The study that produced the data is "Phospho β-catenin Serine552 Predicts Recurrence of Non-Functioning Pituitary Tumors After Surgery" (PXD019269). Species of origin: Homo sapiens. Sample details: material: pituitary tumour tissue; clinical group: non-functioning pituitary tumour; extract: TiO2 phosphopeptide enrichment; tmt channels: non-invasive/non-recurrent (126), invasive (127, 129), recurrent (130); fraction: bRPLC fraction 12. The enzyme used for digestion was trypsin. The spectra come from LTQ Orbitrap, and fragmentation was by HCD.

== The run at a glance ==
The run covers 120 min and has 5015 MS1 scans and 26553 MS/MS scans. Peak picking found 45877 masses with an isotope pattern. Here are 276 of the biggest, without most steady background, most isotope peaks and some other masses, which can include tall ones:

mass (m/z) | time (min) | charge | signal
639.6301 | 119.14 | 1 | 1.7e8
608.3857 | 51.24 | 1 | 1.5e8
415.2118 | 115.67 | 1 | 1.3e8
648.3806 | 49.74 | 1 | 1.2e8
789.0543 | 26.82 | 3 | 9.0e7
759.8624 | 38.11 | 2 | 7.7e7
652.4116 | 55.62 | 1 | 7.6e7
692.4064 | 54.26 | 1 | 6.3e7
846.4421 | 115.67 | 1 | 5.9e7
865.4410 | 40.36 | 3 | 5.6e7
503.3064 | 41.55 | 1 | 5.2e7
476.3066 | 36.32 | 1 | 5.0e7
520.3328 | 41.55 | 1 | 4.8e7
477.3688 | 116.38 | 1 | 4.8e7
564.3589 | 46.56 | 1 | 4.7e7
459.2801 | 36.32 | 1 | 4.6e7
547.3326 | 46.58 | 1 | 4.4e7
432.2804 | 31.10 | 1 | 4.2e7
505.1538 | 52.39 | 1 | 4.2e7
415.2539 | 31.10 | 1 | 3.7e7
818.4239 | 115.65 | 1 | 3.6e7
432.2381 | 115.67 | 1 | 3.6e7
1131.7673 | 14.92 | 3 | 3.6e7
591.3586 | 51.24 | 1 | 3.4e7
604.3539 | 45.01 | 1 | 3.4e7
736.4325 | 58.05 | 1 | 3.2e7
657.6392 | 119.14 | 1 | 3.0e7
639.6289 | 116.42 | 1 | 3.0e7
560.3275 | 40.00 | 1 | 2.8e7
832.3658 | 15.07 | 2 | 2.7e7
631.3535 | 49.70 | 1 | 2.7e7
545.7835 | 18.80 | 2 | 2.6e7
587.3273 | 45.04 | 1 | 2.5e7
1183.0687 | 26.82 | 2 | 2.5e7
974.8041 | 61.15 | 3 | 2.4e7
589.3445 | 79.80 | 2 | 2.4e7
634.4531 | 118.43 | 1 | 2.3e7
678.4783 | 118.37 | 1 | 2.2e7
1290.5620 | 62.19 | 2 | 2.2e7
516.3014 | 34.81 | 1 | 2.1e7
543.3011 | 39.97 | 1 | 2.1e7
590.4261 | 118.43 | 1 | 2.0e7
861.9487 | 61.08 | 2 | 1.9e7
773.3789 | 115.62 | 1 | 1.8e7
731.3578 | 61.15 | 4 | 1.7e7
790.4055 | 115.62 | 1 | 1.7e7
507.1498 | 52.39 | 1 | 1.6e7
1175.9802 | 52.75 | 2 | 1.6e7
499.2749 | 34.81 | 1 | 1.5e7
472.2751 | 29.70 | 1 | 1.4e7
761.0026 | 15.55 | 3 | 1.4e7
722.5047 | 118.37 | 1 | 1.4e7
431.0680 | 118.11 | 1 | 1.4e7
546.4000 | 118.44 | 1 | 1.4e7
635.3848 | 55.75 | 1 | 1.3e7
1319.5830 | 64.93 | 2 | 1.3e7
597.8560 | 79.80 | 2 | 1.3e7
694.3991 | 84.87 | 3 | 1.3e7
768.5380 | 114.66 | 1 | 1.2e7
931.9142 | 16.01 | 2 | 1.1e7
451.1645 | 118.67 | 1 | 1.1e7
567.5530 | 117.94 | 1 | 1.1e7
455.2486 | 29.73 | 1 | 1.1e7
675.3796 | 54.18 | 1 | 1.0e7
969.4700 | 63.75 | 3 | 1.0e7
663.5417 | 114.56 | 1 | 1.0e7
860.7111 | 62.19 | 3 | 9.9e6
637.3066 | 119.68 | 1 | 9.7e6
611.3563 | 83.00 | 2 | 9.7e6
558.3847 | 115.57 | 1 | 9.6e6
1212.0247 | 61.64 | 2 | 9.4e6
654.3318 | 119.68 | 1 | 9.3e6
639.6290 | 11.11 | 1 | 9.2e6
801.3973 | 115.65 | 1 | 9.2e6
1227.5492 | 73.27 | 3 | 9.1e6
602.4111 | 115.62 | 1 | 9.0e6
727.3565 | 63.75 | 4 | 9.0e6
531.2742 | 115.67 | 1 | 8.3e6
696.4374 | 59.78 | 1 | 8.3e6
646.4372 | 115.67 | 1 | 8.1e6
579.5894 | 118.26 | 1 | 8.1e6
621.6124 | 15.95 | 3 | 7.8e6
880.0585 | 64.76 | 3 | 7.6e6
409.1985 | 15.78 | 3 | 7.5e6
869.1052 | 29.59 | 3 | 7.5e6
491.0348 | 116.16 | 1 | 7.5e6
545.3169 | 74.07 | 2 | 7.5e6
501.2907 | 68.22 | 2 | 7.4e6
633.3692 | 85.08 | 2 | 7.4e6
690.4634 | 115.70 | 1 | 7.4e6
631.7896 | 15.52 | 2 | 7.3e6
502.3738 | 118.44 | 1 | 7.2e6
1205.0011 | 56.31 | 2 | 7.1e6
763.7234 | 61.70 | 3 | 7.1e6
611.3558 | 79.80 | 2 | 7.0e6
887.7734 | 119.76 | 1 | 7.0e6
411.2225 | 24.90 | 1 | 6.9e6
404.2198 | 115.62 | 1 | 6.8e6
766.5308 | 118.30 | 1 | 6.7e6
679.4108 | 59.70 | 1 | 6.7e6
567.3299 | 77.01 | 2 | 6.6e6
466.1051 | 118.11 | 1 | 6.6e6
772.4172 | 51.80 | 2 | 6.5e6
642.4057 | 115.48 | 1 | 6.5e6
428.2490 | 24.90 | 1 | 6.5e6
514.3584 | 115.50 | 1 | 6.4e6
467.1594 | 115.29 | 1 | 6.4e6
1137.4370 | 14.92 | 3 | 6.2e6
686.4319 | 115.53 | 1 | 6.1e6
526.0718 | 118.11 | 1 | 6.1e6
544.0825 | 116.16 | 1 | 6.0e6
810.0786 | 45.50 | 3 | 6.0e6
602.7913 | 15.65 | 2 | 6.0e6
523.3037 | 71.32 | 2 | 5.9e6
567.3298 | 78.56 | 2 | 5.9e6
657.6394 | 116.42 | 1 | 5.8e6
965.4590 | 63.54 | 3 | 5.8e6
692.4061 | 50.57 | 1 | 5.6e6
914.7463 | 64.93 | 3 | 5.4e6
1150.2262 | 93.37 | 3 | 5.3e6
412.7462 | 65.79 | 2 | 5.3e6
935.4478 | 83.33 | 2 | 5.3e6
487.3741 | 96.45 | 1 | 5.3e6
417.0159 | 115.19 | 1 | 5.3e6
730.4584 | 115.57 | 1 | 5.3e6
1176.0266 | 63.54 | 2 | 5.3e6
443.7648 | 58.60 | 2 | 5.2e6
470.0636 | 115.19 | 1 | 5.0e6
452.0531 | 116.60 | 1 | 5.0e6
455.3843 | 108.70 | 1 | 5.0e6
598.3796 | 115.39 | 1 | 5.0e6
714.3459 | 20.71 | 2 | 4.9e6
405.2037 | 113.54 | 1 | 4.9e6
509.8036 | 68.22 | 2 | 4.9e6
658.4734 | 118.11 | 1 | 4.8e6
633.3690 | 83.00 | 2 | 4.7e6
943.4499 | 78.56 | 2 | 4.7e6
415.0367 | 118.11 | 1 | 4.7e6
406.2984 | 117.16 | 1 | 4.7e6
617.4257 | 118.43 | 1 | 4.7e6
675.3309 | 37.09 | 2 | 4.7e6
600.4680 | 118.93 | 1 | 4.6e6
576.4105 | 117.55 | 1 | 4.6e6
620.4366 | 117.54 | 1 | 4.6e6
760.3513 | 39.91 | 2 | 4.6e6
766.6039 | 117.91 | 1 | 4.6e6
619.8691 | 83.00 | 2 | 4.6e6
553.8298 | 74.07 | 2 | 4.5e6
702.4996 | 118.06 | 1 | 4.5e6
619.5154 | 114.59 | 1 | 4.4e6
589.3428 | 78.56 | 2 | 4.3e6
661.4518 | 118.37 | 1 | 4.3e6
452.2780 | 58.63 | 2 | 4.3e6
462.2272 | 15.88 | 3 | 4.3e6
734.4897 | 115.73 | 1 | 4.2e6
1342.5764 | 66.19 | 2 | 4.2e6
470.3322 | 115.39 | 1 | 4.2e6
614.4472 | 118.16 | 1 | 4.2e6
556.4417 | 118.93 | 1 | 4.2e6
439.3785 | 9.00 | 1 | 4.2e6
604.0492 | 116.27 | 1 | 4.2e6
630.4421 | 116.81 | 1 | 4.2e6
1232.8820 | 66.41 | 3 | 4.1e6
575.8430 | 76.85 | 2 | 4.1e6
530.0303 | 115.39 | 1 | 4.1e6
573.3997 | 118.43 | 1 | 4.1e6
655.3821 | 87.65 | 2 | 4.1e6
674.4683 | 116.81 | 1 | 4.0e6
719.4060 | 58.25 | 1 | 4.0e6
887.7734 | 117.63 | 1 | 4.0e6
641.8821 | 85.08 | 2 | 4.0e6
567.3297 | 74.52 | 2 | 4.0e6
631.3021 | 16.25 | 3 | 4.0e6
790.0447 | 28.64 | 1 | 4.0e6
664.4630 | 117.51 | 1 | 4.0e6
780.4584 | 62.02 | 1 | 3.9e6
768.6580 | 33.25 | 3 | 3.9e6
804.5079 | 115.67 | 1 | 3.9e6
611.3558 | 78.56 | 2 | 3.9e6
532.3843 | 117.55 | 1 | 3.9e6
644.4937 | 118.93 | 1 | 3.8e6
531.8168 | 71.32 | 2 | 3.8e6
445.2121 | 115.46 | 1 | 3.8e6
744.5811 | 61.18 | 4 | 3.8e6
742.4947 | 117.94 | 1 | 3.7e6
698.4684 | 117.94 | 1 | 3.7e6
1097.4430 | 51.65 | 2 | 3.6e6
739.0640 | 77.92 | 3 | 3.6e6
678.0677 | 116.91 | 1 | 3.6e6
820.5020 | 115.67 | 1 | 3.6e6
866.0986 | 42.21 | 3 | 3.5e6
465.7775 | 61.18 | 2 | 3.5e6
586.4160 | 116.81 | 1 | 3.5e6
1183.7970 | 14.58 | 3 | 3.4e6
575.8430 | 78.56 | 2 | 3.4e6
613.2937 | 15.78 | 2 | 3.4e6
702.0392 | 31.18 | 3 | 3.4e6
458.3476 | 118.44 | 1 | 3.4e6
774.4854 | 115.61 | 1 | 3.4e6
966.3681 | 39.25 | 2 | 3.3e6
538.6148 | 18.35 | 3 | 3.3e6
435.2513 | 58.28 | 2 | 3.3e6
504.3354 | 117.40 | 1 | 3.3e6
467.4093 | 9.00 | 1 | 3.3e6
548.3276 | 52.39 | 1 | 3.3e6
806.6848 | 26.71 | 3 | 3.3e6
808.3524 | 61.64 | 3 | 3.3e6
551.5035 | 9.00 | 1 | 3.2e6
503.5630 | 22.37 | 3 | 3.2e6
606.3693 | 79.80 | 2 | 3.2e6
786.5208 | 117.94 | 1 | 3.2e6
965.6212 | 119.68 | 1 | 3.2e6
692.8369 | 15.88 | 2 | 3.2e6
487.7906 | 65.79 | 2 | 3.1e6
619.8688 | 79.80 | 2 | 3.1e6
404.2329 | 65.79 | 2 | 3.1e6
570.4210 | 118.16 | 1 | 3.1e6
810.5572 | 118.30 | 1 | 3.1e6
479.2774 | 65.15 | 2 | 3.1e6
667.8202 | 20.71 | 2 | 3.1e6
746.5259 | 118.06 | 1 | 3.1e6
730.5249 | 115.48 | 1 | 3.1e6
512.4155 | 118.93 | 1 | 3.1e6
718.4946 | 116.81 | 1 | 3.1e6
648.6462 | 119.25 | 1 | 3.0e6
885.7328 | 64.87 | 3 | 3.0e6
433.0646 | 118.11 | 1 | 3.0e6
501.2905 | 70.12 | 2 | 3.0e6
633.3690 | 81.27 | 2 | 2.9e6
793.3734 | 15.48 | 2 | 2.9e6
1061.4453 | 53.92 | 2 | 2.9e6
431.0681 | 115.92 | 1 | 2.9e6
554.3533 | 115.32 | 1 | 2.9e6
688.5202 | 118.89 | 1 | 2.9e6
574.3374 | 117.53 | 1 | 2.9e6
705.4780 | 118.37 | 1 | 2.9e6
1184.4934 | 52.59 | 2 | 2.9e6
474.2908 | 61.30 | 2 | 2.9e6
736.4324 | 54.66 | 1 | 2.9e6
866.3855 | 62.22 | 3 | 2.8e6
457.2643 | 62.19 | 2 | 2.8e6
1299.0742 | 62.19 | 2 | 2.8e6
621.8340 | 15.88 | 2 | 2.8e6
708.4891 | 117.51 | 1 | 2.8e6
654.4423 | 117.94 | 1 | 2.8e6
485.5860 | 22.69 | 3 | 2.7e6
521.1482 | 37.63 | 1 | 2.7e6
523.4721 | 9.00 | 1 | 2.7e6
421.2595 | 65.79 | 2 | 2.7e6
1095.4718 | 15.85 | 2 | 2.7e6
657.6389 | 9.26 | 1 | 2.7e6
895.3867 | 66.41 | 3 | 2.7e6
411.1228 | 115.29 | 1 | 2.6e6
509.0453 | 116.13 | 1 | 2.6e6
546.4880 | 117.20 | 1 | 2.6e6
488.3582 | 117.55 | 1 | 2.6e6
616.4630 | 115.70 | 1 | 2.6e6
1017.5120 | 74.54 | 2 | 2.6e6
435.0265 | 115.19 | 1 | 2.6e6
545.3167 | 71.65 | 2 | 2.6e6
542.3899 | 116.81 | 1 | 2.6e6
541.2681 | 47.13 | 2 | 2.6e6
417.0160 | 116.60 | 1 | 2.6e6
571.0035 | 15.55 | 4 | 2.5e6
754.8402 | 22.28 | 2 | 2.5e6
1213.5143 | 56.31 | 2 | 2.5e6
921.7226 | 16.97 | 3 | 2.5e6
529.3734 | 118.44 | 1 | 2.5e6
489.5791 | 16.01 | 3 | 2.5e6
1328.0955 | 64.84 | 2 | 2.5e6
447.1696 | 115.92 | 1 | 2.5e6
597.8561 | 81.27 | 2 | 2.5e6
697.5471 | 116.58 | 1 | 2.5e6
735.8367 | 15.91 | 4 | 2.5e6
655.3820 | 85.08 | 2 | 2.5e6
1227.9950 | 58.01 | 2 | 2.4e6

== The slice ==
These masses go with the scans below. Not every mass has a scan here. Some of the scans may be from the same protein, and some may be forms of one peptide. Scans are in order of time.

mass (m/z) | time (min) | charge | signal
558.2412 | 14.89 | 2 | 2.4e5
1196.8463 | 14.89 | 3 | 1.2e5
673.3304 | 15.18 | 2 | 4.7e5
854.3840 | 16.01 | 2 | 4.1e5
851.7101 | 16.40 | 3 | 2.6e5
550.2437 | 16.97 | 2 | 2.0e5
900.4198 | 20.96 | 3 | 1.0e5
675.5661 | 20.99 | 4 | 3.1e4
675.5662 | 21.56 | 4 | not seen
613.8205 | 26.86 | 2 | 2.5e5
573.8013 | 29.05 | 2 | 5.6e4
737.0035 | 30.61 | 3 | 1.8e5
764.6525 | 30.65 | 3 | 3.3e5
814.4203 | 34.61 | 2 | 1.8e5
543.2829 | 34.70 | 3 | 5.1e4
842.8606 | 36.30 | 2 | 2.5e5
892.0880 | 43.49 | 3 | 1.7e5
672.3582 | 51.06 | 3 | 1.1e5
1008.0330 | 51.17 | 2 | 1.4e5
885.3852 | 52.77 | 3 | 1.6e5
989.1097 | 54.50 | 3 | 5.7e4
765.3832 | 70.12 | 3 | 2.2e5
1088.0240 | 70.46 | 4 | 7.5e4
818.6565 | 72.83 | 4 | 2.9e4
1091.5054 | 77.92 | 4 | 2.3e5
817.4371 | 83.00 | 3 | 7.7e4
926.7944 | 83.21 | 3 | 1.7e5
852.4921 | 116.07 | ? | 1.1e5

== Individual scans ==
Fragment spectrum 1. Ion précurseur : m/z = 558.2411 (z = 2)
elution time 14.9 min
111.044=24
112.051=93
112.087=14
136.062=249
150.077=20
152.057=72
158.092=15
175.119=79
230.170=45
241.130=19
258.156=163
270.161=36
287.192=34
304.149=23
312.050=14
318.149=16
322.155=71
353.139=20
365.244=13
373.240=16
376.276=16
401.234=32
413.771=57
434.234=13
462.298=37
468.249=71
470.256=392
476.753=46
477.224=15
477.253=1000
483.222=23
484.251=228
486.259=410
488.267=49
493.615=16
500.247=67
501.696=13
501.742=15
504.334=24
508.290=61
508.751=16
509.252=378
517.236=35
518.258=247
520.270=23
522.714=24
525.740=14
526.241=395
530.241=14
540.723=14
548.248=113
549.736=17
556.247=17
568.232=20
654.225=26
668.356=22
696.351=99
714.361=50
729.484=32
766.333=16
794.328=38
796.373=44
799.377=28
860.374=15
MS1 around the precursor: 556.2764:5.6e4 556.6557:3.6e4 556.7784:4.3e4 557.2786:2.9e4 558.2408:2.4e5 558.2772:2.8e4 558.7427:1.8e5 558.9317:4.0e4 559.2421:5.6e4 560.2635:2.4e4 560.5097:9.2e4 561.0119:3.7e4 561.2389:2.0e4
Top candidate: [TMT6plex]-GNS[Phospho]PEM[Oxidation]R
Probability: 99%
Interpreted peaks: 526.241 is parent-CH4SO++, 470.256 is b3-H3PO4, 509.252 is parent-H3PO4++, 484.251 is y4-CH4SO, 258.156 is y2-CH4SO, 548.248 is y4, 696.351 is b5-H3PO4, 175.119 is y1, 322.155 is y2, 230.170 is whole tag, 794.328 is b5, 287.192 is b1, 401.234 is b2, 568.232 is b3, 766.333 is a5, 373.240 is a2, 158.092 is y1-NH3, 112.087 is imm(R-NH3), 530.241 is y4-H2O

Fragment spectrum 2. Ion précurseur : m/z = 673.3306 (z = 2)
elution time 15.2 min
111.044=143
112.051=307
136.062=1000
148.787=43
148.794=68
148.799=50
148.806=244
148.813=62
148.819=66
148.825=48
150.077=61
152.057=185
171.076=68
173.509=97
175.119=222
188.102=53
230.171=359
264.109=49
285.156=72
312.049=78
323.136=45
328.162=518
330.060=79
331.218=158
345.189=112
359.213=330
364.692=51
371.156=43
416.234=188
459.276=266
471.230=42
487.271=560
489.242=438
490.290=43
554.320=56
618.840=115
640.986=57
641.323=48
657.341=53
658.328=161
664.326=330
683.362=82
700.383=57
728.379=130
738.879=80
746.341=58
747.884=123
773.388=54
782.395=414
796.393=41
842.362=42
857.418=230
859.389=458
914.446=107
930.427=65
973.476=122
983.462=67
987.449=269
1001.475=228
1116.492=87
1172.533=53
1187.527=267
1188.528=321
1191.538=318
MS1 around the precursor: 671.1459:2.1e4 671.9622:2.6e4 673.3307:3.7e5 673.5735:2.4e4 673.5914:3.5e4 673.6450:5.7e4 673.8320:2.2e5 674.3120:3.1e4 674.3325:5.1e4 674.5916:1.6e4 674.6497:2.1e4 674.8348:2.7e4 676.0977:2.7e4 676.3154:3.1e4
Top candidate: [TMT6plex]-EGAP[Oxidation]GAEGSP[Oxidation]GR
Probability: 75%
Interpreted peaks: 487.271 is b3, 328.162 is y3-NH3, 859.389 is y9, 489.242 is y5, 230.171 is whole tag, 359.213 is b1, 664.326 is parent-H2O++, 987.449 is y11, 459.276 is a3, 857.418 is b7, 1001.475 is b9, 175.119 is y1, 416.234 is b2, 331.218 is a1, 728.379 is b6, 973.476 is a9, 345.189 is y3, 914.446 is b8, 171.076 is P[Oxidation]G internal, 983.462 is b9-H2O, 930.427 is y10, 746.341 is y8, 700.383 is a6, 657.341 is b5, 371.156 is P[Oxidation]GAE internal, 842.362 is y9-NH3, 471.230 is y5-H2O

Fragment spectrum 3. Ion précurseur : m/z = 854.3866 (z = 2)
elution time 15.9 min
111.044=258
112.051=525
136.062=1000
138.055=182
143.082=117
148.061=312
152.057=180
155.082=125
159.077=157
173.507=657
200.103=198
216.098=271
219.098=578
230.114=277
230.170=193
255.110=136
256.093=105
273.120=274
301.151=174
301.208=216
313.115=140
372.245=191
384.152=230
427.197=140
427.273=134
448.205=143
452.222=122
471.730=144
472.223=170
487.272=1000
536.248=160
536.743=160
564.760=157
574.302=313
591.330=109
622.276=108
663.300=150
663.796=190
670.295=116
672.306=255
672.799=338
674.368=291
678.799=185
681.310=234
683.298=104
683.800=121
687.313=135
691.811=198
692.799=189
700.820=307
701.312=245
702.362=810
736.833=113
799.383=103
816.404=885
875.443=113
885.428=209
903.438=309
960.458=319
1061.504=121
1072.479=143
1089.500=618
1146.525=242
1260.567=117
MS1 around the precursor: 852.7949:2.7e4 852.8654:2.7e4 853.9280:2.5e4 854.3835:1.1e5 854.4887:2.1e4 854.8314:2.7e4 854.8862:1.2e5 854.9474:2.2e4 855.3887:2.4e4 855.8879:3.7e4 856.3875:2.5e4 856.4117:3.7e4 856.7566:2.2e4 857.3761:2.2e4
Top candidate: [TMT6plex]-AADSQNSGEGNTGAAE
Probability: 99%
Interpreted peaks: 487.272 is b3, 816.404 is b6, 702.362 is b5, 1089.500 is b9, 219.098 is y2, 960.458 is b8, 574.302 is b4, 148.061 is y1, 903.438 is b7, 674.368 is a5, 230.114 is TGA internal, 273.120 is GNT internal, 1146.525 is b10, 301.208 is b1, 885.428 is b7-H2O, 200.103 is GAA internal, 230.170 is whole tag, 372.245 is b2, 301.151 is TGAA internal, 1072.479 is b9-NH3, 448.205 is y5, 255.110 is GNT-H2O internal, 1061.504 is a9, 1260.567 is b11, 875.443 is a7, 799.383 is b6-NH3

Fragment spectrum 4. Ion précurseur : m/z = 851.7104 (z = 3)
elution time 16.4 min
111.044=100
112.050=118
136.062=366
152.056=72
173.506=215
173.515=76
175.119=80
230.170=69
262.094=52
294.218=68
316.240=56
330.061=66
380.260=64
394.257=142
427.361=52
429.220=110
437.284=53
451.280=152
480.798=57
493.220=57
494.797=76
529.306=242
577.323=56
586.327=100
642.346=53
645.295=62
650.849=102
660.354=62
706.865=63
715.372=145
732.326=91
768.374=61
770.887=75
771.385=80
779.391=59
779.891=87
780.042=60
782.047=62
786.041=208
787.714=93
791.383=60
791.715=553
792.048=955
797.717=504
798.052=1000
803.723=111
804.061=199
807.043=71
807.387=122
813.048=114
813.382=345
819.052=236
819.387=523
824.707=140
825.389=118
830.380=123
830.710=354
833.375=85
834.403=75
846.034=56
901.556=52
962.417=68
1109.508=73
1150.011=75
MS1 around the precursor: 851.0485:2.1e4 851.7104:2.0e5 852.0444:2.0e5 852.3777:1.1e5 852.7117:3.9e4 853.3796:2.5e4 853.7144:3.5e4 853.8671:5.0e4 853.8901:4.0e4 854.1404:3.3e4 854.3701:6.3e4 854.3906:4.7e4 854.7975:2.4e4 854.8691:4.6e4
Top candidate: [TMT6plex]-K[TMT6plex]AENSS[Phospho]NEEETSSEGNM[Oxidation]R
Probability: 90%
Other candidates: [TMT6plex]-K[TMT6plex]AENS[Phospho]SNEEETSSEGNM[Oxidation]R [5%]
Too few site-determining ions to place the modification firmly.
Interpreted peaks under the best match: 819.387 is parent-H3PO4+++ iso1, 830.710 is parent-CH4SO+++ iso1, 529.306 is b6-H3PO4++, 819.052 is parent-H3PO4+++, 451.280 is b4++, 715.372 is b9-H3PO4++, 394.257 is b3++, 830.380 is parent-CH4SO+++, 429.220 is y4-CH4SO, 650.849 is b8-H3PO4++, 586.327 is b7-H3PO4++, 732.326 is y7-CH4SO, 779.891 is b10-H3PO4++, 833.375 is y8-CH4SO, 175.119 is y1, 494.797 is b5++, 230.170 is whole tag, 962.417 is y9-CH4SO, 294.218 is b1++, 645.295 is y6-CH4SO, 493.220 is y4, 846.034 is parent-NH3+++, 901.556 is b4

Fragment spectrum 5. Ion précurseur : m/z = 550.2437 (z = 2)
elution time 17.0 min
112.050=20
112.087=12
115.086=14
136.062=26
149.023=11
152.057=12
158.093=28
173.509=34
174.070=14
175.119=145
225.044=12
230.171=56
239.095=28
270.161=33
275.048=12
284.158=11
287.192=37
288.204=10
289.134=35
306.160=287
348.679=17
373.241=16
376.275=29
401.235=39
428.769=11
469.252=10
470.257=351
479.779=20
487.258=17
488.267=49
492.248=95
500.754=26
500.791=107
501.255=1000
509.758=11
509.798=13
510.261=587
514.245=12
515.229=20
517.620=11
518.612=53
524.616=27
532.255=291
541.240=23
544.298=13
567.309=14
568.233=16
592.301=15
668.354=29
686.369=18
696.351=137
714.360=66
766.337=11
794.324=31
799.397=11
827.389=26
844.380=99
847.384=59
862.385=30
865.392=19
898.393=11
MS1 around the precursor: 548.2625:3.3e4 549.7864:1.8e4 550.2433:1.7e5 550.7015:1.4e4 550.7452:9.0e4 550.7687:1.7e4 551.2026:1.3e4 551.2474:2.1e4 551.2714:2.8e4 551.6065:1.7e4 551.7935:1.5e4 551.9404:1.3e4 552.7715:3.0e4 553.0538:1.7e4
Relative to scan 1, this peptide measures about 15.99 Da lighter. The peaks in common include scan 1's b1, b2, b3, b5 and y1. Shifted by that mass: scan 1's y2 to 306.160, y4 to 532.255.
Top candidate: [TMT6plex]-GNS[Phospho]PEMR
Probability: 99%
Interpreted peaks: 501.255 is parent-H3PO4++, 470.257 is b3-H3PO4, 532.255 is y4, 306.160 is y2, 175.119 is y1, 696.351 is b5-H3PO4, 230.171 is whole tag, 401.235 is b2, 287.192 is b1, 289.134 is y2-NH3, 794.324 is b5, 158.093 is y1-NH3, 827.389 is b6-H3PO4, 541.240 is parent-H2O++, 515.229 is y4-NH3, 373.241 is a2, 568.233 is b3, 567.309 is b4-H3PO4, 112.087 is imm(R-NH3), 514.245 is y4-H2O, 766.337 is a5

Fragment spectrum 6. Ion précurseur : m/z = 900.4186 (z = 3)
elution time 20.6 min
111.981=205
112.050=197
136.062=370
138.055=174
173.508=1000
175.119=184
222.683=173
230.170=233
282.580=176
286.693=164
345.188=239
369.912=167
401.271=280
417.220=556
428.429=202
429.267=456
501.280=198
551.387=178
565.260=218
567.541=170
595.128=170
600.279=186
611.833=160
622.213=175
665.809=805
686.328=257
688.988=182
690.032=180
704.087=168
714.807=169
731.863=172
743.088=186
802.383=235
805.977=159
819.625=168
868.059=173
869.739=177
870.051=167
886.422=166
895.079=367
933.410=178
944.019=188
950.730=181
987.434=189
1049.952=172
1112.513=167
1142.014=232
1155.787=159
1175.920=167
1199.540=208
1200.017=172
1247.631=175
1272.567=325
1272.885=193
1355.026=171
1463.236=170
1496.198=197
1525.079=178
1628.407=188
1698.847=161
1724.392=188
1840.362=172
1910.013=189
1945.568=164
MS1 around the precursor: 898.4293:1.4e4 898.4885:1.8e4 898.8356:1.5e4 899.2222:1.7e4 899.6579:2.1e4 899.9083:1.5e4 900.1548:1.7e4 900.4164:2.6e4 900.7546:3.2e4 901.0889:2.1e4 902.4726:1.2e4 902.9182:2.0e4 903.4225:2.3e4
Top candidate: [TMT6plex]-AGAPAEEGAEAADNQREEAADNQR
Probability: 90%
Interpreted peaks: 665.809 is y11++, 417.220 is y3, 429.267 is b3, 401.271 is a3, 230.170 is whole tag, 1142.014 is b21++, 1199.540 is y10-NH3, 987.434 is y18++, 600.279 is y10-NH3++, 175.119 is y1, 1200.017 is y23++, 714.807 is y12-NH3++

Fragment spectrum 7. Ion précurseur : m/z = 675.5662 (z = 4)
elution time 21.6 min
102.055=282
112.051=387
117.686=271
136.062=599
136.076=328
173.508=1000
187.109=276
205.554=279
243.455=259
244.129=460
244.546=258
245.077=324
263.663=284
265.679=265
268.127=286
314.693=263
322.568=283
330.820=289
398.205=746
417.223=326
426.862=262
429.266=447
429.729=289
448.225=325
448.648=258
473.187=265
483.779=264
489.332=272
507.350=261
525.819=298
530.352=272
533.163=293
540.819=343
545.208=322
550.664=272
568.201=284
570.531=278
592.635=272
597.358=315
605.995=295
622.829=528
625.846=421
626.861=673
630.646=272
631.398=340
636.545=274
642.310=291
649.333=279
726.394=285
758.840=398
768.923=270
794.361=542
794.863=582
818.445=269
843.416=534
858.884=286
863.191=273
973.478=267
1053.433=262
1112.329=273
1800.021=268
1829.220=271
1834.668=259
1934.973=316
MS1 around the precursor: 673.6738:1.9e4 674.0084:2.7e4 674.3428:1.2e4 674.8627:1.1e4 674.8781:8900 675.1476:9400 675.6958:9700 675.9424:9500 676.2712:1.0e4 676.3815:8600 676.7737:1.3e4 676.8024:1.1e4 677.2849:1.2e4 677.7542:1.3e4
Top candidate: [TMT6plex]-AGAPAEEGAEAADNQREEAADNQR
Probability: 90%
Interpreted peaks: 794.863 is y14++ iso1, 794.361 is y14++, 429.266 is b3, 758.840 is y13++, 417.223 is y3, 597.358 is b5, 858.884 is y15++, 726.394 is b6, 102.055 is imm(E)

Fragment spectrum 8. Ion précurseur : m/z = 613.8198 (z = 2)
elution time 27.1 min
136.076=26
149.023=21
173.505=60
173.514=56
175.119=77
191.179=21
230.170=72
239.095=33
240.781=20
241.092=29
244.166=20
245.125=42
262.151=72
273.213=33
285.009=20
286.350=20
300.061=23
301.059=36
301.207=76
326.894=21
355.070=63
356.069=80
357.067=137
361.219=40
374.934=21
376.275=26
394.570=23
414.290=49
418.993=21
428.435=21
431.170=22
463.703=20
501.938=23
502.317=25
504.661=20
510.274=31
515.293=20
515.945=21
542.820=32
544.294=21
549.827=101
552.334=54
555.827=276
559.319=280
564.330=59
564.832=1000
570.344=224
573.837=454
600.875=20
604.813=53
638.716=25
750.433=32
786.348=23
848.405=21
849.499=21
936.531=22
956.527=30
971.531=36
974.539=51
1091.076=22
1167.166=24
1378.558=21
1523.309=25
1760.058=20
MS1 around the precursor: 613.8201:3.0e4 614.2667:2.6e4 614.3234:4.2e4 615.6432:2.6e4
Top candidate: [TMT6plex]-AISS[Phospho]PTVSR
Probability: 90%
Other candidates: [TMT6plex]-AIS[Phospho]SPTVSR [10%]
Too few site-determining ions to place the modification firmly.
Interpreted peaks under the best match: 564.832 is parent-H3PO4++, 559.319 is y5, 570.344 is b4-H3PO4, 175.119 is y1, 301.207 is b1, 262.151 is y2, 230.170 is whole tag, 604.813 is parent-H2O++, 414.290 is b2, 245.125 is y2-NH3, 361.219 is y3, 273.213 is a1, 848.405 is b6-H2O

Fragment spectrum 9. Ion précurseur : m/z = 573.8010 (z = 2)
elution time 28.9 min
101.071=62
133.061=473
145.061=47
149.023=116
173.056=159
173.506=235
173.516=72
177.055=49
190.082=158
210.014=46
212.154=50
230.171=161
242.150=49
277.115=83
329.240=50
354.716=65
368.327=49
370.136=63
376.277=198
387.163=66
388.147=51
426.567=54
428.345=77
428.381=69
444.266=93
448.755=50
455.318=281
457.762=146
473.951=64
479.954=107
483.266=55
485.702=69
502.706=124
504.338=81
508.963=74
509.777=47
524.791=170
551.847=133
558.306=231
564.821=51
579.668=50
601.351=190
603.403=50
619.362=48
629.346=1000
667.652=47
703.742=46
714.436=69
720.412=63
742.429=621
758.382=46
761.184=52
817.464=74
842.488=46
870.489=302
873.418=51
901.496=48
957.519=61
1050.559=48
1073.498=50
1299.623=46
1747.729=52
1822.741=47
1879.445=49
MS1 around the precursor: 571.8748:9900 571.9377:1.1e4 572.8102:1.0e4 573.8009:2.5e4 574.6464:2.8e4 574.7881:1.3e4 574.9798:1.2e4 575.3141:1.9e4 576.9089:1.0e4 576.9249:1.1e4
Top candidate: [TMT6plex]-VDNALQSGN
Probability: 99%
Interpreted peaks: 629.346 is b4, 742.429 is b5, 133.061 is y1, 870.489 is b6, 558.306 is b3, 601.351 is a4, 230.171 is whole tag, 173.056 is y2-NH3, 190.082 is y2, 444.266 is b2, 277.115 is y3, 714.436 is a5, 387.163 is y4-H2O, 101.071 is imm(Q), 957.519 is b7, 388.147 is y4-NH3, 329.240 is b1, 242.150 is LQ internal, 145.061 is SG internal, 842.488 is a6

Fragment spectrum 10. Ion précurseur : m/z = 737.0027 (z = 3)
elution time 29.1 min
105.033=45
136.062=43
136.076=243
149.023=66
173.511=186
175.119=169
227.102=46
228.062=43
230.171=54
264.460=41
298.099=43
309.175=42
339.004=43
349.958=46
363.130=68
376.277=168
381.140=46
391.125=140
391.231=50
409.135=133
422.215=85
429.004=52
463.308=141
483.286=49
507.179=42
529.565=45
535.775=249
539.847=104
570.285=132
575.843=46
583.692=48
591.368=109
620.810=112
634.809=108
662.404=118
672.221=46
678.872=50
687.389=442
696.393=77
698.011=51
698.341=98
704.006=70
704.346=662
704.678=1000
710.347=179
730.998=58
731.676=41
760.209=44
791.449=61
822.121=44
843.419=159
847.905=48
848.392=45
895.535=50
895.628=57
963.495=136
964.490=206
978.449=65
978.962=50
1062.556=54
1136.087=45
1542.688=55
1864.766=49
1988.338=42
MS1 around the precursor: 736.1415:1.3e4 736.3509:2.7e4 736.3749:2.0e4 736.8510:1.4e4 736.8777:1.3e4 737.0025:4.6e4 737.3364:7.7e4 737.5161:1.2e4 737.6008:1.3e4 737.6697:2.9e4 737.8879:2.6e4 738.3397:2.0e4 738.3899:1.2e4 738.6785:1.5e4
Top candidate: [TMT6plex]-GRGPPSSSDS[Phospho]EPEAELER
Probability: 85%
Interpreted peaks: 704.678 is parent-H3PO4+++ iso1, 704.346 is parent-H3PO4+++, 535.775 is b9++, 175.119 is y1, 843.419 is y7, 570.285 is b10-H3PO4++, 634.809 is b11-H3PO4++, 422.215 is y7++, 730.998 is parent-H2O+++, 230.171 is whole tag, 391.231 is b6++, 483.286 is b3-NH3, 847.905 is b15-H3PO4++

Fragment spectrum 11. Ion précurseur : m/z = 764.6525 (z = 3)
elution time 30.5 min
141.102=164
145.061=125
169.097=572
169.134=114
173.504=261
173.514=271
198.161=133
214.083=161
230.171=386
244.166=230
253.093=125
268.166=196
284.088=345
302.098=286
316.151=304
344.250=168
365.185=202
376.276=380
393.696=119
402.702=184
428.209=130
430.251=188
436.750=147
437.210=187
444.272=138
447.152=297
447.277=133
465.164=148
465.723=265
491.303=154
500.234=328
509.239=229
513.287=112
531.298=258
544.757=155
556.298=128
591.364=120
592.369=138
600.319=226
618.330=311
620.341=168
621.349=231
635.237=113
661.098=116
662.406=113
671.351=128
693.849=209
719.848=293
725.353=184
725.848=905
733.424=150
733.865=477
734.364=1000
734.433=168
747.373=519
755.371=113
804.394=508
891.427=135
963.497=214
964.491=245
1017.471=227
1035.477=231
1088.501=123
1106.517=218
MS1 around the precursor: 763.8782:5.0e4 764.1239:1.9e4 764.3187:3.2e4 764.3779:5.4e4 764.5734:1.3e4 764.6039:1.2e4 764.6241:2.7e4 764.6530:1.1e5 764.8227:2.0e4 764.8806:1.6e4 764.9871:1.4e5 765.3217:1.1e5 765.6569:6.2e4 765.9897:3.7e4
Top candidate: no reliable match

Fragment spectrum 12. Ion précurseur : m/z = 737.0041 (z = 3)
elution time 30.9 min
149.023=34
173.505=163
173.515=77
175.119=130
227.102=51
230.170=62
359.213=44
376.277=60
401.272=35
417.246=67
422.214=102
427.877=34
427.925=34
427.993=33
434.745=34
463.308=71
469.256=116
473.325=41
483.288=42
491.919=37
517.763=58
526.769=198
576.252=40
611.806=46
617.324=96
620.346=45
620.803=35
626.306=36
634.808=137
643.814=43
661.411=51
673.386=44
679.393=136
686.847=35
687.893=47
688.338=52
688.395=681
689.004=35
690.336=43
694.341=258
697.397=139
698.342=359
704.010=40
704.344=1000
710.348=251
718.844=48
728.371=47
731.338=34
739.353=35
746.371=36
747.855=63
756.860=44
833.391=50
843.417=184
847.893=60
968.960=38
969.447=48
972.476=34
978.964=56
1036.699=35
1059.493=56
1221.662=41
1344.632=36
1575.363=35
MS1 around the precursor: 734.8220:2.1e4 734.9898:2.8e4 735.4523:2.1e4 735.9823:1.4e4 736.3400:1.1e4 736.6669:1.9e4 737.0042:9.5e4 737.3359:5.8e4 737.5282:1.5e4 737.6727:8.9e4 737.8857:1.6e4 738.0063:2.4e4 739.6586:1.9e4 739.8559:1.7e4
Same precursor as scan 10, but 2 min later. A modification may sit on another residue here, which would move the fragments between the two sites. Shared peaks include scan 10's y1, y7 and y7++.
Top candidate: [TMT6plex]-GRGPPSSS[Phospho]DSEPEAELER
Probability: 85%
Other candidates: [TMT6plex]-GRGPPSS[Phospho]SDSEPEAELER [5%]; [TMT6plex]-GRGPPS[Phospho]SSDSEPEAELER [5%]
Too few site-determining ions to place the modification firmly.
Interpreted peaks under the best match: 704.344 is parent-H3PO4+++, 526.769 is b9-H3PO4++, 843.417 is y7, 634.808 is b11-H3PO4++, 175.119 is y1, 469.256 is b8-H3PO4++, 422.214 is y7++, 617.324 is y5, 417.246 is y3, 747.855 is b13-H3PO4++, 230.170 is whole tag, 847.893 is b15-H3PO4++, 1059.493 is y9, 227.102 is EP internal, 483.288 is b3-NH3, 968.960 is b17-H3PO4++, 746.371 is y6, 434.745 is b7++

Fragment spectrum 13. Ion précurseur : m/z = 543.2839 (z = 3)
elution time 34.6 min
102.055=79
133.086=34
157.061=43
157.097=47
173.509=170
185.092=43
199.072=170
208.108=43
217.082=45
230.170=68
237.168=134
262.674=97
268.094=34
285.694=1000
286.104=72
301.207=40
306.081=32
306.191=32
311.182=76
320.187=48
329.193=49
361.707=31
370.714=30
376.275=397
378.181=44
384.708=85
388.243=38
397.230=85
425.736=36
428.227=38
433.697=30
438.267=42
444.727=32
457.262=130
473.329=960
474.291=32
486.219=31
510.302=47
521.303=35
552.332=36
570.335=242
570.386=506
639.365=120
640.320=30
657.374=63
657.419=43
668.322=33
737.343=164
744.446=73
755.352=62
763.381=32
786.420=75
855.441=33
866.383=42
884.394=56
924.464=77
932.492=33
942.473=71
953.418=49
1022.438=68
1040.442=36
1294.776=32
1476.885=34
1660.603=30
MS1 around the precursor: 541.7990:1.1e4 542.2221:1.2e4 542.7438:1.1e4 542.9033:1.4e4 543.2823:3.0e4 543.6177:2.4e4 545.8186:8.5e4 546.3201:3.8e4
Top candidate: [TMT6plex]-ASS[Phospho]LSESSPPK[TMT6plex]
Probability: 95%
Interpreted peaks: 285.694 is y3++, 473.329 is y2, 570.386 is y3, 376.275 is y1, 199.072 is SE-H2O internal, 737.343 is b5-H2O, 237.168 is y2++, 457.262 is b3-H3PO4, 102.055 is imm(E), 786.420 is b6-H3PO4, 744.446 is y5, 230.170 is whole tag, 657.374 is b5-H3PO4, 755.352 is b5, 884.394 is b6, 953.418 is b7-H2O, 157.097 is SP-CO internal, 217.082 is SE internal, 657.419 is y4, 185.092 is SP internal, 866.383 is b6-H2O, 301.207 is b1, 388.243 is b2, 1040.442 is b8-H2O, 668.322 is b4

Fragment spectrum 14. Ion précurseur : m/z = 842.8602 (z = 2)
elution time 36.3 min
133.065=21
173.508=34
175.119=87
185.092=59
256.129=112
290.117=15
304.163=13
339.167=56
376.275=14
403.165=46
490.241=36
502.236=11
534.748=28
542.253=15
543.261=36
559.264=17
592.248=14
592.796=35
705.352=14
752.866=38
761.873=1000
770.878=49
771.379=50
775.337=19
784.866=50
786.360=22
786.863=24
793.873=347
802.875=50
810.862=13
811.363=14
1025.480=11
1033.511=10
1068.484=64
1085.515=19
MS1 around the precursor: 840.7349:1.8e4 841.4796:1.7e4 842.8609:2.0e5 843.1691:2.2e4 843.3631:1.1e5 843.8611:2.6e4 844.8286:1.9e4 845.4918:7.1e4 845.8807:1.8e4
Top candidate: [Acetyl]-AAAM[Oxidation]VPGRSES[Phospho]WER
Probability: 80%
Other candidates: [Acetyl]-AAAM[Oxidation]VPGRS[Phospho]ESWER [15%]
Too few site-determining ions to place the modification firmly.
Interpreted peaks under the best match: 793.873 is parent-H3PO4++, 256.129 is b3, 175.119 is y1, 185.092 is b2, 339.167 is b4-CH4SO, 403.165 is b4, 490.241 is y3, 543.261 is y9-H3PO4++, 592.796 is y10-H3PO4++, 775.337 is y6-H3PO4, 1085.515 is y9-H3PO4, 559.264 is y4-H3PO4, 290.117 is AAM[Oxidation] internal, 811.363 is parent-CH4SO++ iso1, 592.248 is y9++, 304.163 is y2, 810.862 is parent-CH4SO++, 502.236 is b5

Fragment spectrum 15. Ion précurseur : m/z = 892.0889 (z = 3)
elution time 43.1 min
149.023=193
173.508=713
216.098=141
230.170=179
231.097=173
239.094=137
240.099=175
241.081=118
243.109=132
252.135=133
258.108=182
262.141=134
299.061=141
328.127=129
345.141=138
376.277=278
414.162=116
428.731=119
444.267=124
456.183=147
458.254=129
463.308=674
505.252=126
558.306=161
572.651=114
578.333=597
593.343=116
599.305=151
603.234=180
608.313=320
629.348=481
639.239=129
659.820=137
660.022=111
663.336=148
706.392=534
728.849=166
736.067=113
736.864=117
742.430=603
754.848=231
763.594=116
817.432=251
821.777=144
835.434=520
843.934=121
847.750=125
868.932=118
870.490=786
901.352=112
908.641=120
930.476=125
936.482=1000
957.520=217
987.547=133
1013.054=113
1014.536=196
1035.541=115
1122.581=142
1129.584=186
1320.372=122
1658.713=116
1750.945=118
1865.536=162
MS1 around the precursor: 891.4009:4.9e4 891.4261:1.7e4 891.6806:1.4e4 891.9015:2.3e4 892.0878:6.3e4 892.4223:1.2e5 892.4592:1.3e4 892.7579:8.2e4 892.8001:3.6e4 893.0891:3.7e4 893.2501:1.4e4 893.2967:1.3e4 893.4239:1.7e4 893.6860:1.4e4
Against scan 9, the neutral mass is about 1527.66 Da heavier. Shared peaks include that scan's b2, b3, b4, b5, b6 and b7.
Top candidate: [TMT6plex]-VDNALQSGNS[Phospho]QESVTEQDSK[TMT6plex]
Probability: 95%
Interpreted peaks: 936.482 is y6, 870.490 is b6, 463.308 is y2, 742.430 is b5, 578.333 is y3, 706.392 is y4, 835.434 is y5, 629.348 is b4, 376.277 is y1, 817.432 is y5-H2O, 957.520 is b7, 1014.536 is b8, 258.108 is QE internal, 230.170 is whole tag, 240.099 is QE-H2O internal, 231.097 is TE internal, 558.306 is b3, 1122.581 is y8, 216.098 is QS internal, 345.141 is QES internal, 444.267 is b2, 1035.541 is y7

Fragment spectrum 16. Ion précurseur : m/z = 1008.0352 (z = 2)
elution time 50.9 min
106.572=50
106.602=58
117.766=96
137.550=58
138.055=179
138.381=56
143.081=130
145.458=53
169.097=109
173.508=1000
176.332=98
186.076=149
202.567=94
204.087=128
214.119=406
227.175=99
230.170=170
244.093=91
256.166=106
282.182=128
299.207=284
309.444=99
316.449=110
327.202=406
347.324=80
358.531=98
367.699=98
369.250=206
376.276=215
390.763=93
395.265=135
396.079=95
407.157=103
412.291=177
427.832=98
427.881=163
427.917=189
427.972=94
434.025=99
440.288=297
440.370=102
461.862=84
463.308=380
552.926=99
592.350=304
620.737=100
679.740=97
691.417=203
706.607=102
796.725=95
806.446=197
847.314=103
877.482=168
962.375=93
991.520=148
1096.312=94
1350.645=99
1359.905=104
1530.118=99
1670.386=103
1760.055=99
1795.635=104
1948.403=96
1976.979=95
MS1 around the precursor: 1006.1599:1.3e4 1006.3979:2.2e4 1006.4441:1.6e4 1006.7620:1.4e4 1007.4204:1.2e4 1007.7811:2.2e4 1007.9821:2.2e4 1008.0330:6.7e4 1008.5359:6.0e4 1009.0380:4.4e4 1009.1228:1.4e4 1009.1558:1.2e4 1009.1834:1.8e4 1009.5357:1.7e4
Top candidate: AAALLLQNDNNADVESK[TMT6plex]
Probability: 99%
Interpreted peaks: 327.202 is b4, 214.119 is b3, 463.308 is y2, 592.350 is y3, 440.288 is b5, 299.207 is a4, 376.276 is y1, 369.250 is AALL internal, 691.417 is y4, 806.446 is y5, 412.291 is a5, 230.170 is whole tag, 877.482 is y6, 991.520 is y7, 143.081 is b2, 256.166 is AAL internal

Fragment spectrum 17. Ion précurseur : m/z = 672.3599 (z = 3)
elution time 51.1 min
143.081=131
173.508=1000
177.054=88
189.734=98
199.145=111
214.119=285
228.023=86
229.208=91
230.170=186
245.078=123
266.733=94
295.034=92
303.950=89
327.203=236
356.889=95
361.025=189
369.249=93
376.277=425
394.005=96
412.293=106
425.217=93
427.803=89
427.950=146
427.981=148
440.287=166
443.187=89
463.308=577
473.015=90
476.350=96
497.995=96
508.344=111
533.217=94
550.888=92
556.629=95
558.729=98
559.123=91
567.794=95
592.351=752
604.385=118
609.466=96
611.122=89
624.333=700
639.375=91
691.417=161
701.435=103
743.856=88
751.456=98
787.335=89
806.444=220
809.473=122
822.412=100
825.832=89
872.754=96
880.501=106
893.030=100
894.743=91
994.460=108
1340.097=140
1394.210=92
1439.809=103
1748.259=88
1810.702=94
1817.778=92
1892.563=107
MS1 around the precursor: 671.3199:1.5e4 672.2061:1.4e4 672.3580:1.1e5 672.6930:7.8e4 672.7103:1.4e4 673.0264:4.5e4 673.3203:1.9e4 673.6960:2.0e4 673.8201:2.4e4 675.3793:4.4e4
The same neutral mass as scan 16, in a different charge state and at about the same time. Shared peaks include scan 16's b3, b4, b5, y1, y2, y3, y4 and y5.
Top candidate: AAALLLQNDNNADVESK[TMT6plex]
Probability: 99%
Interpreted peaks: 592.351 is y3, 463.308 is y2, 376.277 is y1, 214.119 is b3, 327.203 is b4, 806.444 is y5, 230.170 is whole tag, 440.287 is b5, 691.417 is y4, 143.081 is b2, 412.293 is a5, 369.249 is AALL internal

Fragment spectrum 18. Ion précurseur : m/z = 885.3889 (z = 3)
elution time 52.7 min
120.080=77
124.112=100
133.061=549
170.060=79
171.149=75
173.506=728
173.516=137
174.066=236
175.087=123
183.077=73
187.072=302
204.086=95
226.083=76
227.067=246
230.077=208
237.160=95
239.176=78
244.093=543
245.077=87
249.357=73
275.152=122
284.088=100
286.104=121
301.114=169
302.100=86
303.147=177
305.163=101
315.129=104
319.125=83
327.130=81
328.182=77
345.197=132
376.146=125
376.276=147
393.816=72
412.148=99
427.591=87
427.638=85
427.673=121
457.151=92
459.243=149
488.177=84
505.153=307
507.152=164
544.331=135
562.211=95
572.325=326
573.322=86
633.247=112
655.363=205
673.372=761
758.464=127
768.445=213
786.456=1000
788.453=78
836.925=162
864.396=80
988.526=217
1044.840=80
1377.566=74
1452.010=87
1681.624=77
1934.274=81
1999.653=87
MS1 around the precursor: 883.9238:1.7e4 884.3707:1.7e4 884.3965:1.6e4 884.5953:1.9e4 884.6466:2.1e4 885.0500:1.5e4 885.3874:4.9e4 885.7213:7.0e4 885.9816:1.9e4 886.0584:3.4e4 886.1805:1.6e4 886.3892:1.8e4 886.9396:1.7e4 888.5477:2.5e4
Top candidate: none found

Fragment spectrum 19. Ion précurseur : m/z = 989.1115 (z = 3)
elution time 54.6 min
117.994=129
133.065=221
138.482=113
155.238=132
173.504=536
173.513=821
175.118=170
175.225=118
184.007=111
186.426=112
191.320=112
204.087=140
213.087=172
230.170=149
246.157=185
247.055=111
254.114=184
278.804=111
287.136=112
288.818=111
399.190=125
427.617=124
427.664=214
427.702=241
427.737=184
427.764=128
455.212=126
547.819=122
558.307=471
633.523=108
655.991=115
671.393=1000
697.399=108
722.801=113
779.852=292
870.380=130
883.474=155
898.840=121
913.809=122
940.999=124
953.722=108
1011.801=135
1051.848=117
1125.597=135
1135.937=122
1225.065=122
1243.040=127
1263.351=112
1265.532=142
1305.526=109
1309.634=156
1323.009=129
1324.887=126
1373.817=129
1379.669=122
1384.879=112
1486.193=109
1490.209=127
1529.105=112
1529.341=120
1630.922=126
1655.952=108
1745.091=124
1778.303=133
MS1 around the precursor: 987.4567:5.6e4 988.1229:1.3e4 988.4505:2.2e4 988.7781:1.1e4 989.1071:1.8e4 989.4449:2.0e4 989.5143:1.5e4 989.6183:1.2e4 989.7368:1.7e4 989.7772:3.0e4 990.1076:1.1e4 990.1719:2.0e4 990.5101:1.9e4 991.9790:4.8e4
Top candidate: [TMT6plex]-QEAIPDLEDS[Phospho]PPVSDSEEQQESAR
Probability: 90%
Interpreted peaks: 671.393 is b4, 558.307 is b3, 779.852 is y14++, 246.157 is y2, 175.118 is y1, 1309.634 is b10-H3PO4, 883.474 is b6, 230.170 is whole tag, 1265.532 is y11, 1125.597 is b8, 455.212 is PDLE internal, 399.190 is PVSD internal, 287.136 is y5-NH3++

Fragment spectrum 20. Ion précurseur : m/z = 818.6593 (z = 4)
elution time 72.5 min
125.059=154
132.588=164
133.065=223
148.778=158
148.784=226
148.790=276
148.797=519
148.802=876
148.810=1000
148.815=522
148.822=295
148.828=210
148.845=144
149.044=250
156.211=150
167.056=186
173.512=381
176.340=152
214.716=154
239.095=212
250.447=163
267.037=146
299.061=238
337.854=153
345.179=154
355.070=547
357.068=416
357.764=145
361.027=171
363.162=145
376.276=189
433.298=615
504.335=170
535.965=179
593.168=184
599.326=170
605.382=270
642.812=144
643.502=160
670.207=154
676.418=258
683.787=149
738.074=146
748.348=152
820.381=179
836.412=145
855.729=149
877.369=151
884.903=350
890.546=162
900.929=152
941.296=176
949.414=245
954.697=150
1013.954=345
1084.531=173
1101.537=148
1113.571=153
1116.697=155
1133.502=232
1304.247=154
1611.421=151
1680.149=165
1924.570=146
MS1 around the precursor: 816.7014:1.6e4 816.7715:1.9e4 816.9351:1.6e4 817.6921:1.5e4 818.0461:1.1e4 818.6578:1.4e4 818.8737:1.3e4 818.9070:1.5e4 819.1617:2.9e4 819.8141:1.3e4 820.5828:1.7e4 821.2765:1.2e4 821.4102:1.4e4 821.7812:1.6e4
Top candidate: [TMT6plex]-AISVRGDSEEAS[Phospho]GAEEEVGTVAAAATAGK[TMT6plex]
Probability: 40%
Other candidates: [TMT6plex]-AISVRGDS[Phospho]EEASGAEEEVGTVAAAATAGK[TMT6plex] [30%]; [TMT6plex]-AIS[Phospho]VRGDSEEASGAEEEVGTVAAAATAGK[TMT6plex] [20%]
Too few site-determining ions to place the modification firmly.
Interpreted peaks under the best match: 433.298 is y2, 884.903 is b15++, 1013.954 is b17++, 605.382 is y4, 676.418 is y5, 949.414 is b16++, 1133.502 is b20-H2O++, 376.276 is y1, 820.381 is b14++, 504.335 is y3

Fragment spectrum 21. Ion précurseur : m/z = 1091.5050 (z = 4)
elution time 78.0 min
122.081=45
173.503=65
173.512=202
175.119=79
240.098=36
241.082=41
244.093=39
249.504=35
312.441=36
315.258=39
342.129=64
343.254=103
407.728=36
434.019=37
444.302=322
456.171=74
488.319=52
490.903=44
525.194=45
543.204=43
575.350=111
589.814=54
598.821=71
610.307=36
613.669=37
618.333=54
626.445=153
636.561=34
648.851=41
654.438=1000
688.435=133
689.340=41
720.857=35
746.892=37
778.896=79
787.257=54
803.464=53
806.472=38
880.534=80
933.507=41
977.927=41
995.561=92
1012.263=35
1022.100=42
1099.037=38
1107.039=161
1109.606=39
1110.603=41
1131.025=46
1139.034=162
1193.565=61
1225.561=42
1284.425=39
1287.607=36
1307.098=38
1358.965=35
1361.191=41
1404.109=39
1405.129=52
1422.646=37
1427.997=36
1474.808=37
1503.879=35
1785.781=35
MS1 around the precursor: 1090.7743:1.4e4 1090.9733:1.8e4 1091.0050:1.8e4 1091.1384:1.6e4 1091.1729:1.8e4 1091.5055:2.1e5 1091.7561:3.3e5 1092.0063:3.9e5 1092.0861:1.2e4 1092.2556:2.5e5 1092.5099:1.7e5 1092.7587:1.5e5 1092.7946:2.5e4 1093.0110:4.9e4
Top candidate: [TMT6plex]-LTPLPEDNSM[Oxidation]NVDQDGDPSDRM[Oxidation]EVQEQEEDISSLIR
Probability: 90%
Interpreted peaks: 654.438 is b4, 444.302 is b2, 1139.034 is y19++, 1107.039 is y19-CH4SO++, 626.445 is a4, 688.435 is y6, 575.350 is y5, 343.254 is b1, 995.561 is b7, 880.534 is b6, 175.119 is y1, 456.171 is PEDN internal, 342.129 is PED internal, 803.464 is y7, 488.319 is y4, 543.204 is PEDNS internal, 1110.603 is b8 iso1, 1109.606 is b8, 1404.109 is y24++, 244.093 is DQ internal, 315.258 is a1

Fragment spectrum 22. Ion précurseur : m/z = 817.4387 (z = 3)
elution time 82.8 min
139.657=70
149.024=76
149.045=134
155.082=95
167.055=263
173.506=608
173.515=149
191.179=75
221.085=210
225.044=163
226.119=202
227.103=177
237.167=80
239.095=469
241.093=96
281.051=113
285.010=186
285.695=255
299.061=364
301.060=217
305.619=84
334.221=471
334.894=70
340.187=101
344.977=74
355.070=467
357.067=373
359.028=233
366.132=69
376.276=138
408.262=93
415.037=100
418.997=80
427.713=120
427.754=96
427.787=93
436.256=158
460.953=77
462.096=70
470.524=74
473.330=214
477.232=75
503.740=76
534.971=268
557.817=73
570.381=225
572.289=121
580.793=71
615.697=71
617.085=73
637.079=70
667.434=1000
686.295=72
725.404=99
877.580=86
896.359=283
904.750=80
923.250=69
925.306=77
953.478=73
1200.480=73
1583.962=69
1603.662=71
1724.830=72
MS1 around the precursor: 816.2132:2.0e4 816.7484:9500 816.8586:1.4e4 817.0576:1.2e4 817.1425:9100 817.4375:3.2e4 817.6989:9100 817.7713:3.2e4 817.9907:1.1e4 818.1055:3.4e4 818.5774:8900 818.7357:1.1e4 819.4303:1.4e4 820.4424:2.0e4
Top candidate: [TMT6plex]-GDTS[Phospho]PEPELLPGAPLPPPK[TMT6plex]
Probability: 80%
Other candidates: [TMT6plex]-GDT[Phospho]SPEPELLPGAPLPPPK[TMT6plex] [5%]
Too few site-determining ions to place the modification firmly.
Interpreted peaks under the best match: 667.434 is y4, 334.221 is y4++, 896.359 is b6, 285.695 is y3++, 570.381 is y3, 473.330 is y2, 226.119 is PGA internal, 436.256 is PGAPL internal, 376.276 is y1, 572.289 is b4-H3PO4, 340.187 is PEL internal, 237.167 is y2++

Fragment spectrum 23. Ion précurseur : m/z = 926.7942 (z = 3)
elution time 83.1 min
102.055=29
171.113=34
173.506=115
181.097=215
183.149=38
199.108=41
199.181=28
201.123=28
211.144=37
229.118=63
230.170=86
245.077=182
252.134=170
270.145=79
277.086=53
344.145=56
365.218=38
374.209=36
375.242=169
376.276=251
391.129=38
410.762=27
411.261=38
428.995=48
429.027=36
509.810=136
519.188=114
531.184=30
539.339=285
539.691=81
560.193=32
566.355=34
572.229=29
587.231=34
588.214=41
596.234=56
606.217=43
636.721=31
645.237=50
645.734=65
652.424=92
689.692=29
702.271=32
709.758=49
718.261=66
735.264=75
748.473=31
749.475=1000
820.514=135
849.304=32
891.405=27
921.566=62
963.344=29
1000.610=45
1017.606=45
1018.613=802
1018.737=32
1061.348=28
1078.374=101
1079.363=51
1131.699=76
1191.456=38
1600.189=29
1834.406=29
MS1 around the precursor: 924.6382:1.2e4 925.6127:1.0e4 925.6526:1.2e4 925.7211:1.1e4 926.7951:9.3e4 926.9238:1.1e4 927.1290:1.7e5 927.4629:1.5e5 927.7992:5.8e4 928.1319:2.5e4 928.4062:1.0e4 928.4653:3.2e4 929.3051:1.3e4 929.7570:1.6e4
Top candidate: M[Oxidation]ENQSENNDIDEVIIPTAPLYK[TMT6plex]
Probability: 99%
Interpreted peaks: 749.475 is y4, 1018.613 is y7, 539.339 is y2, 376.276 is y1, 181.097 is PT-H2O internal, 245.077 is DE internal, 252.134 is PTA-H2O internal, 375.242 is y4++, 509.810 is y7++, 820.514 is y5, 519.188 is b4, 1078.374 is b9, 652.424 is y3, 230.170 is whole tag, 270.145 is PTA internal, 1131.699 is y8, 735.264 is b6, 229.118 is DI internal, 921.566 is y6, 344.145 is DID internal, 277.086 is b2, 1000.610 is y7-H2O, 606.217 is b5, 588.214 is b5-H2O, 199.108 is PT internal, 391.129 is b3, 1191.456 is b10, 183.149 is IP-CO internal, 211.144 is IP internal, 374.209 is PLY internal, 566.355 is y8++, 171.113 is PT-CO internal, 849.304 is b7, 102.055 is imm(E), 963.344 is b8, 1061.348 is b9-NH3, 201.123 is DI-CO internal, 410.762 is y5++

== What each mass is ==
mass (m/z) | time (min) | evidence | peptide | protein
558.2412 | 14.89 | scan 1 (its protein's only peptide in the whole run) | [TMT6plex]-GNS[Phospho]PEM[Oxidation]R | JCAD (rests on one peptide)
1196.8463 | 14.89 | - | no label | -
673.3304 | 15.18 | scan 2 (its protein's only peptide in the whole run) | [TMT6plex]-EGAP[Oxidation]GAEGSP[Oxidation]GR (uncertain) | COL1A1, if the peptide is right (rests on one peptide)
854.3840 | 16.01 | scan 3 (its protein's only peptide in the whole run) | [TMT6plex]-AADSQNSGEGNTGAAE | TPR (rests on one peptide)
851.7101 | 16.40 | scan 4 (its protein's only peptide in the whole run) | [TMT6plex]-K[TMT6plex]AENSS[Phospho]NEEETSSEGNM[Oxidation]R (site uncertain) | SPARCL1 (rests on one peptide)
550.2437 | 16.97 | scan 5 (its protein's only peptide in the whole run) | [TMT6plex]-GNS[Phospho]PEMR | JCAD (rests on one peptide)
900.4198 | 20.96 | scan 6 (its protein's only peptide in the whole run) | [TMT6plex]-AGAPAEEGAEAADNQREEAADNQR | CCDC8 (rests on one peptide)
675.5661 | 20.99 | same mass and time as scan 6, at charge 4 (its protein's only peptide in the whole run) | [TMT6plex]-AGAPAEEGAEAADNQREEAADNQR | CCDC8 (rests on one peptide)
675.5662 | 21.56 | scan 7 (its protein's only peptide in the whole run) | [TMT6plex]-AGAPAEEGAEAADNQREEAADNQR | CCDC8 (rests on one peptide)
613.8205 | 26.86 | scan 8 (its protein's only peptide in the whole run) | [TMT6plex]-AISS[Phospho]PTVSR (site uncertain) | TPPP (rests on one peptide)
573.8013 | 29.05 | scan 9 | [TMT6plex]-VDNALQSGN | IGKC (or a close relative)
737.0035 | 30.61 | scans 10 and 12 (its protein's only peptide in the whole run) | [TMT6plex]-GRGPPSSSDS[Phospho]EPEAELER | HDGFL2 (rests on one peptide)
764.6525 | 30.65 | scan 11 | no label | -
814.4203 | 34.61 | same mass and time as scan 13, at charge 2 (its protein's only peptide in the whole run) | [TMT6plex]-ASS[Phospho]LSESSPPK[TMT6plex] | LIMA1 (rests on one peptide)
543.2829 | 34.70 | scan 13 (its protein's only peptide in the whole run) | [TMT6plex]-ASS[Phospho]LSESSPPK[TMT6plex] | LIMA1 (rests on one peptide)
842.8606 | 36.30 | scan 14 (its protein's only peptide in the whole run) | [Acetyl]-AAAM[Oxidation]VPGRSES[Phospho]WER (site uncertain) | DNPH1 (rests on one peptide)
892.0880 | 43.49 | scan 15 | [TMT6plex]-VDNALQSGNS[Phospho]QESVTEQDSK[TMT6plex] | IGKC (or a close relative)
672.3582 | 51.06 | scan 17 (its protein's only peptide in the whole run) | AAALLLQNDNNADVESK[TMT6plex] | ANK3 (rests on one peptide)
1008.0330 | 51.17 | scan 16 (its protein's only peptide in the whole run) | AAALLLQNDNNADVESK[TMT6plex] | ANK3 (rests on one peptide)
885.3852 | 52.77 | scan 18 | no label | -
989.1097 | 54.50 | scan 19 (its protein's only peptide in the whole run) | [TMT6plex]-QEAIPDLEDS[Phospho]PPVSDSEEQQESAR | DIDO1 (rests on one peptide)
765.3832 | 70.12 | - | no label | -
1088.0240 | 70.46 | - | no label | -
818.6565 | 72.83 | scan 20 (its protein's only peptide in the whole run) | [TMT6plex]-AISVRGDSEEAS[Phospho]GAEEEVGTVAAAATAGK[TMT6plex] (site uncertain) | SALL2 (rests on one peptide)
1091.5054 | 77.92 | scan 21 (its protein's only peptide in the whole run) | [TMT6plex]-LTPLPEDNSM[Oxidation]NVDQDGDPSDRM[Oxidation]EVQEQEEDISSLIR | PRKDC (rests on one peptide)
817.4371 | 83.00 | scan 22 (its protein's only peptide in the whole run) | [TMT6plex]-GDTS[Phospho]PEPELLPGAPLPPPK[TMT6plex] (site uncertain) | EIF3G (rests on one peptide)
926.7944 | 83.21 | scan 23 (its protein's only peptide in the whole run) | M[Oxidation]ENQSENNDIDEVIIPTAPLYK[TMT6plex] | TSG101 (rests on one peptide)
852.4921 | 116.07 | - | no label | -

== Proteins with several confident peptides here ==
- Scans 9 and 15: 2 peptides of Immunoglobulin kappa constant (IGKC, P01834). These scans cover residues 43-62 of its 107 residues. Each could also come from a close relative.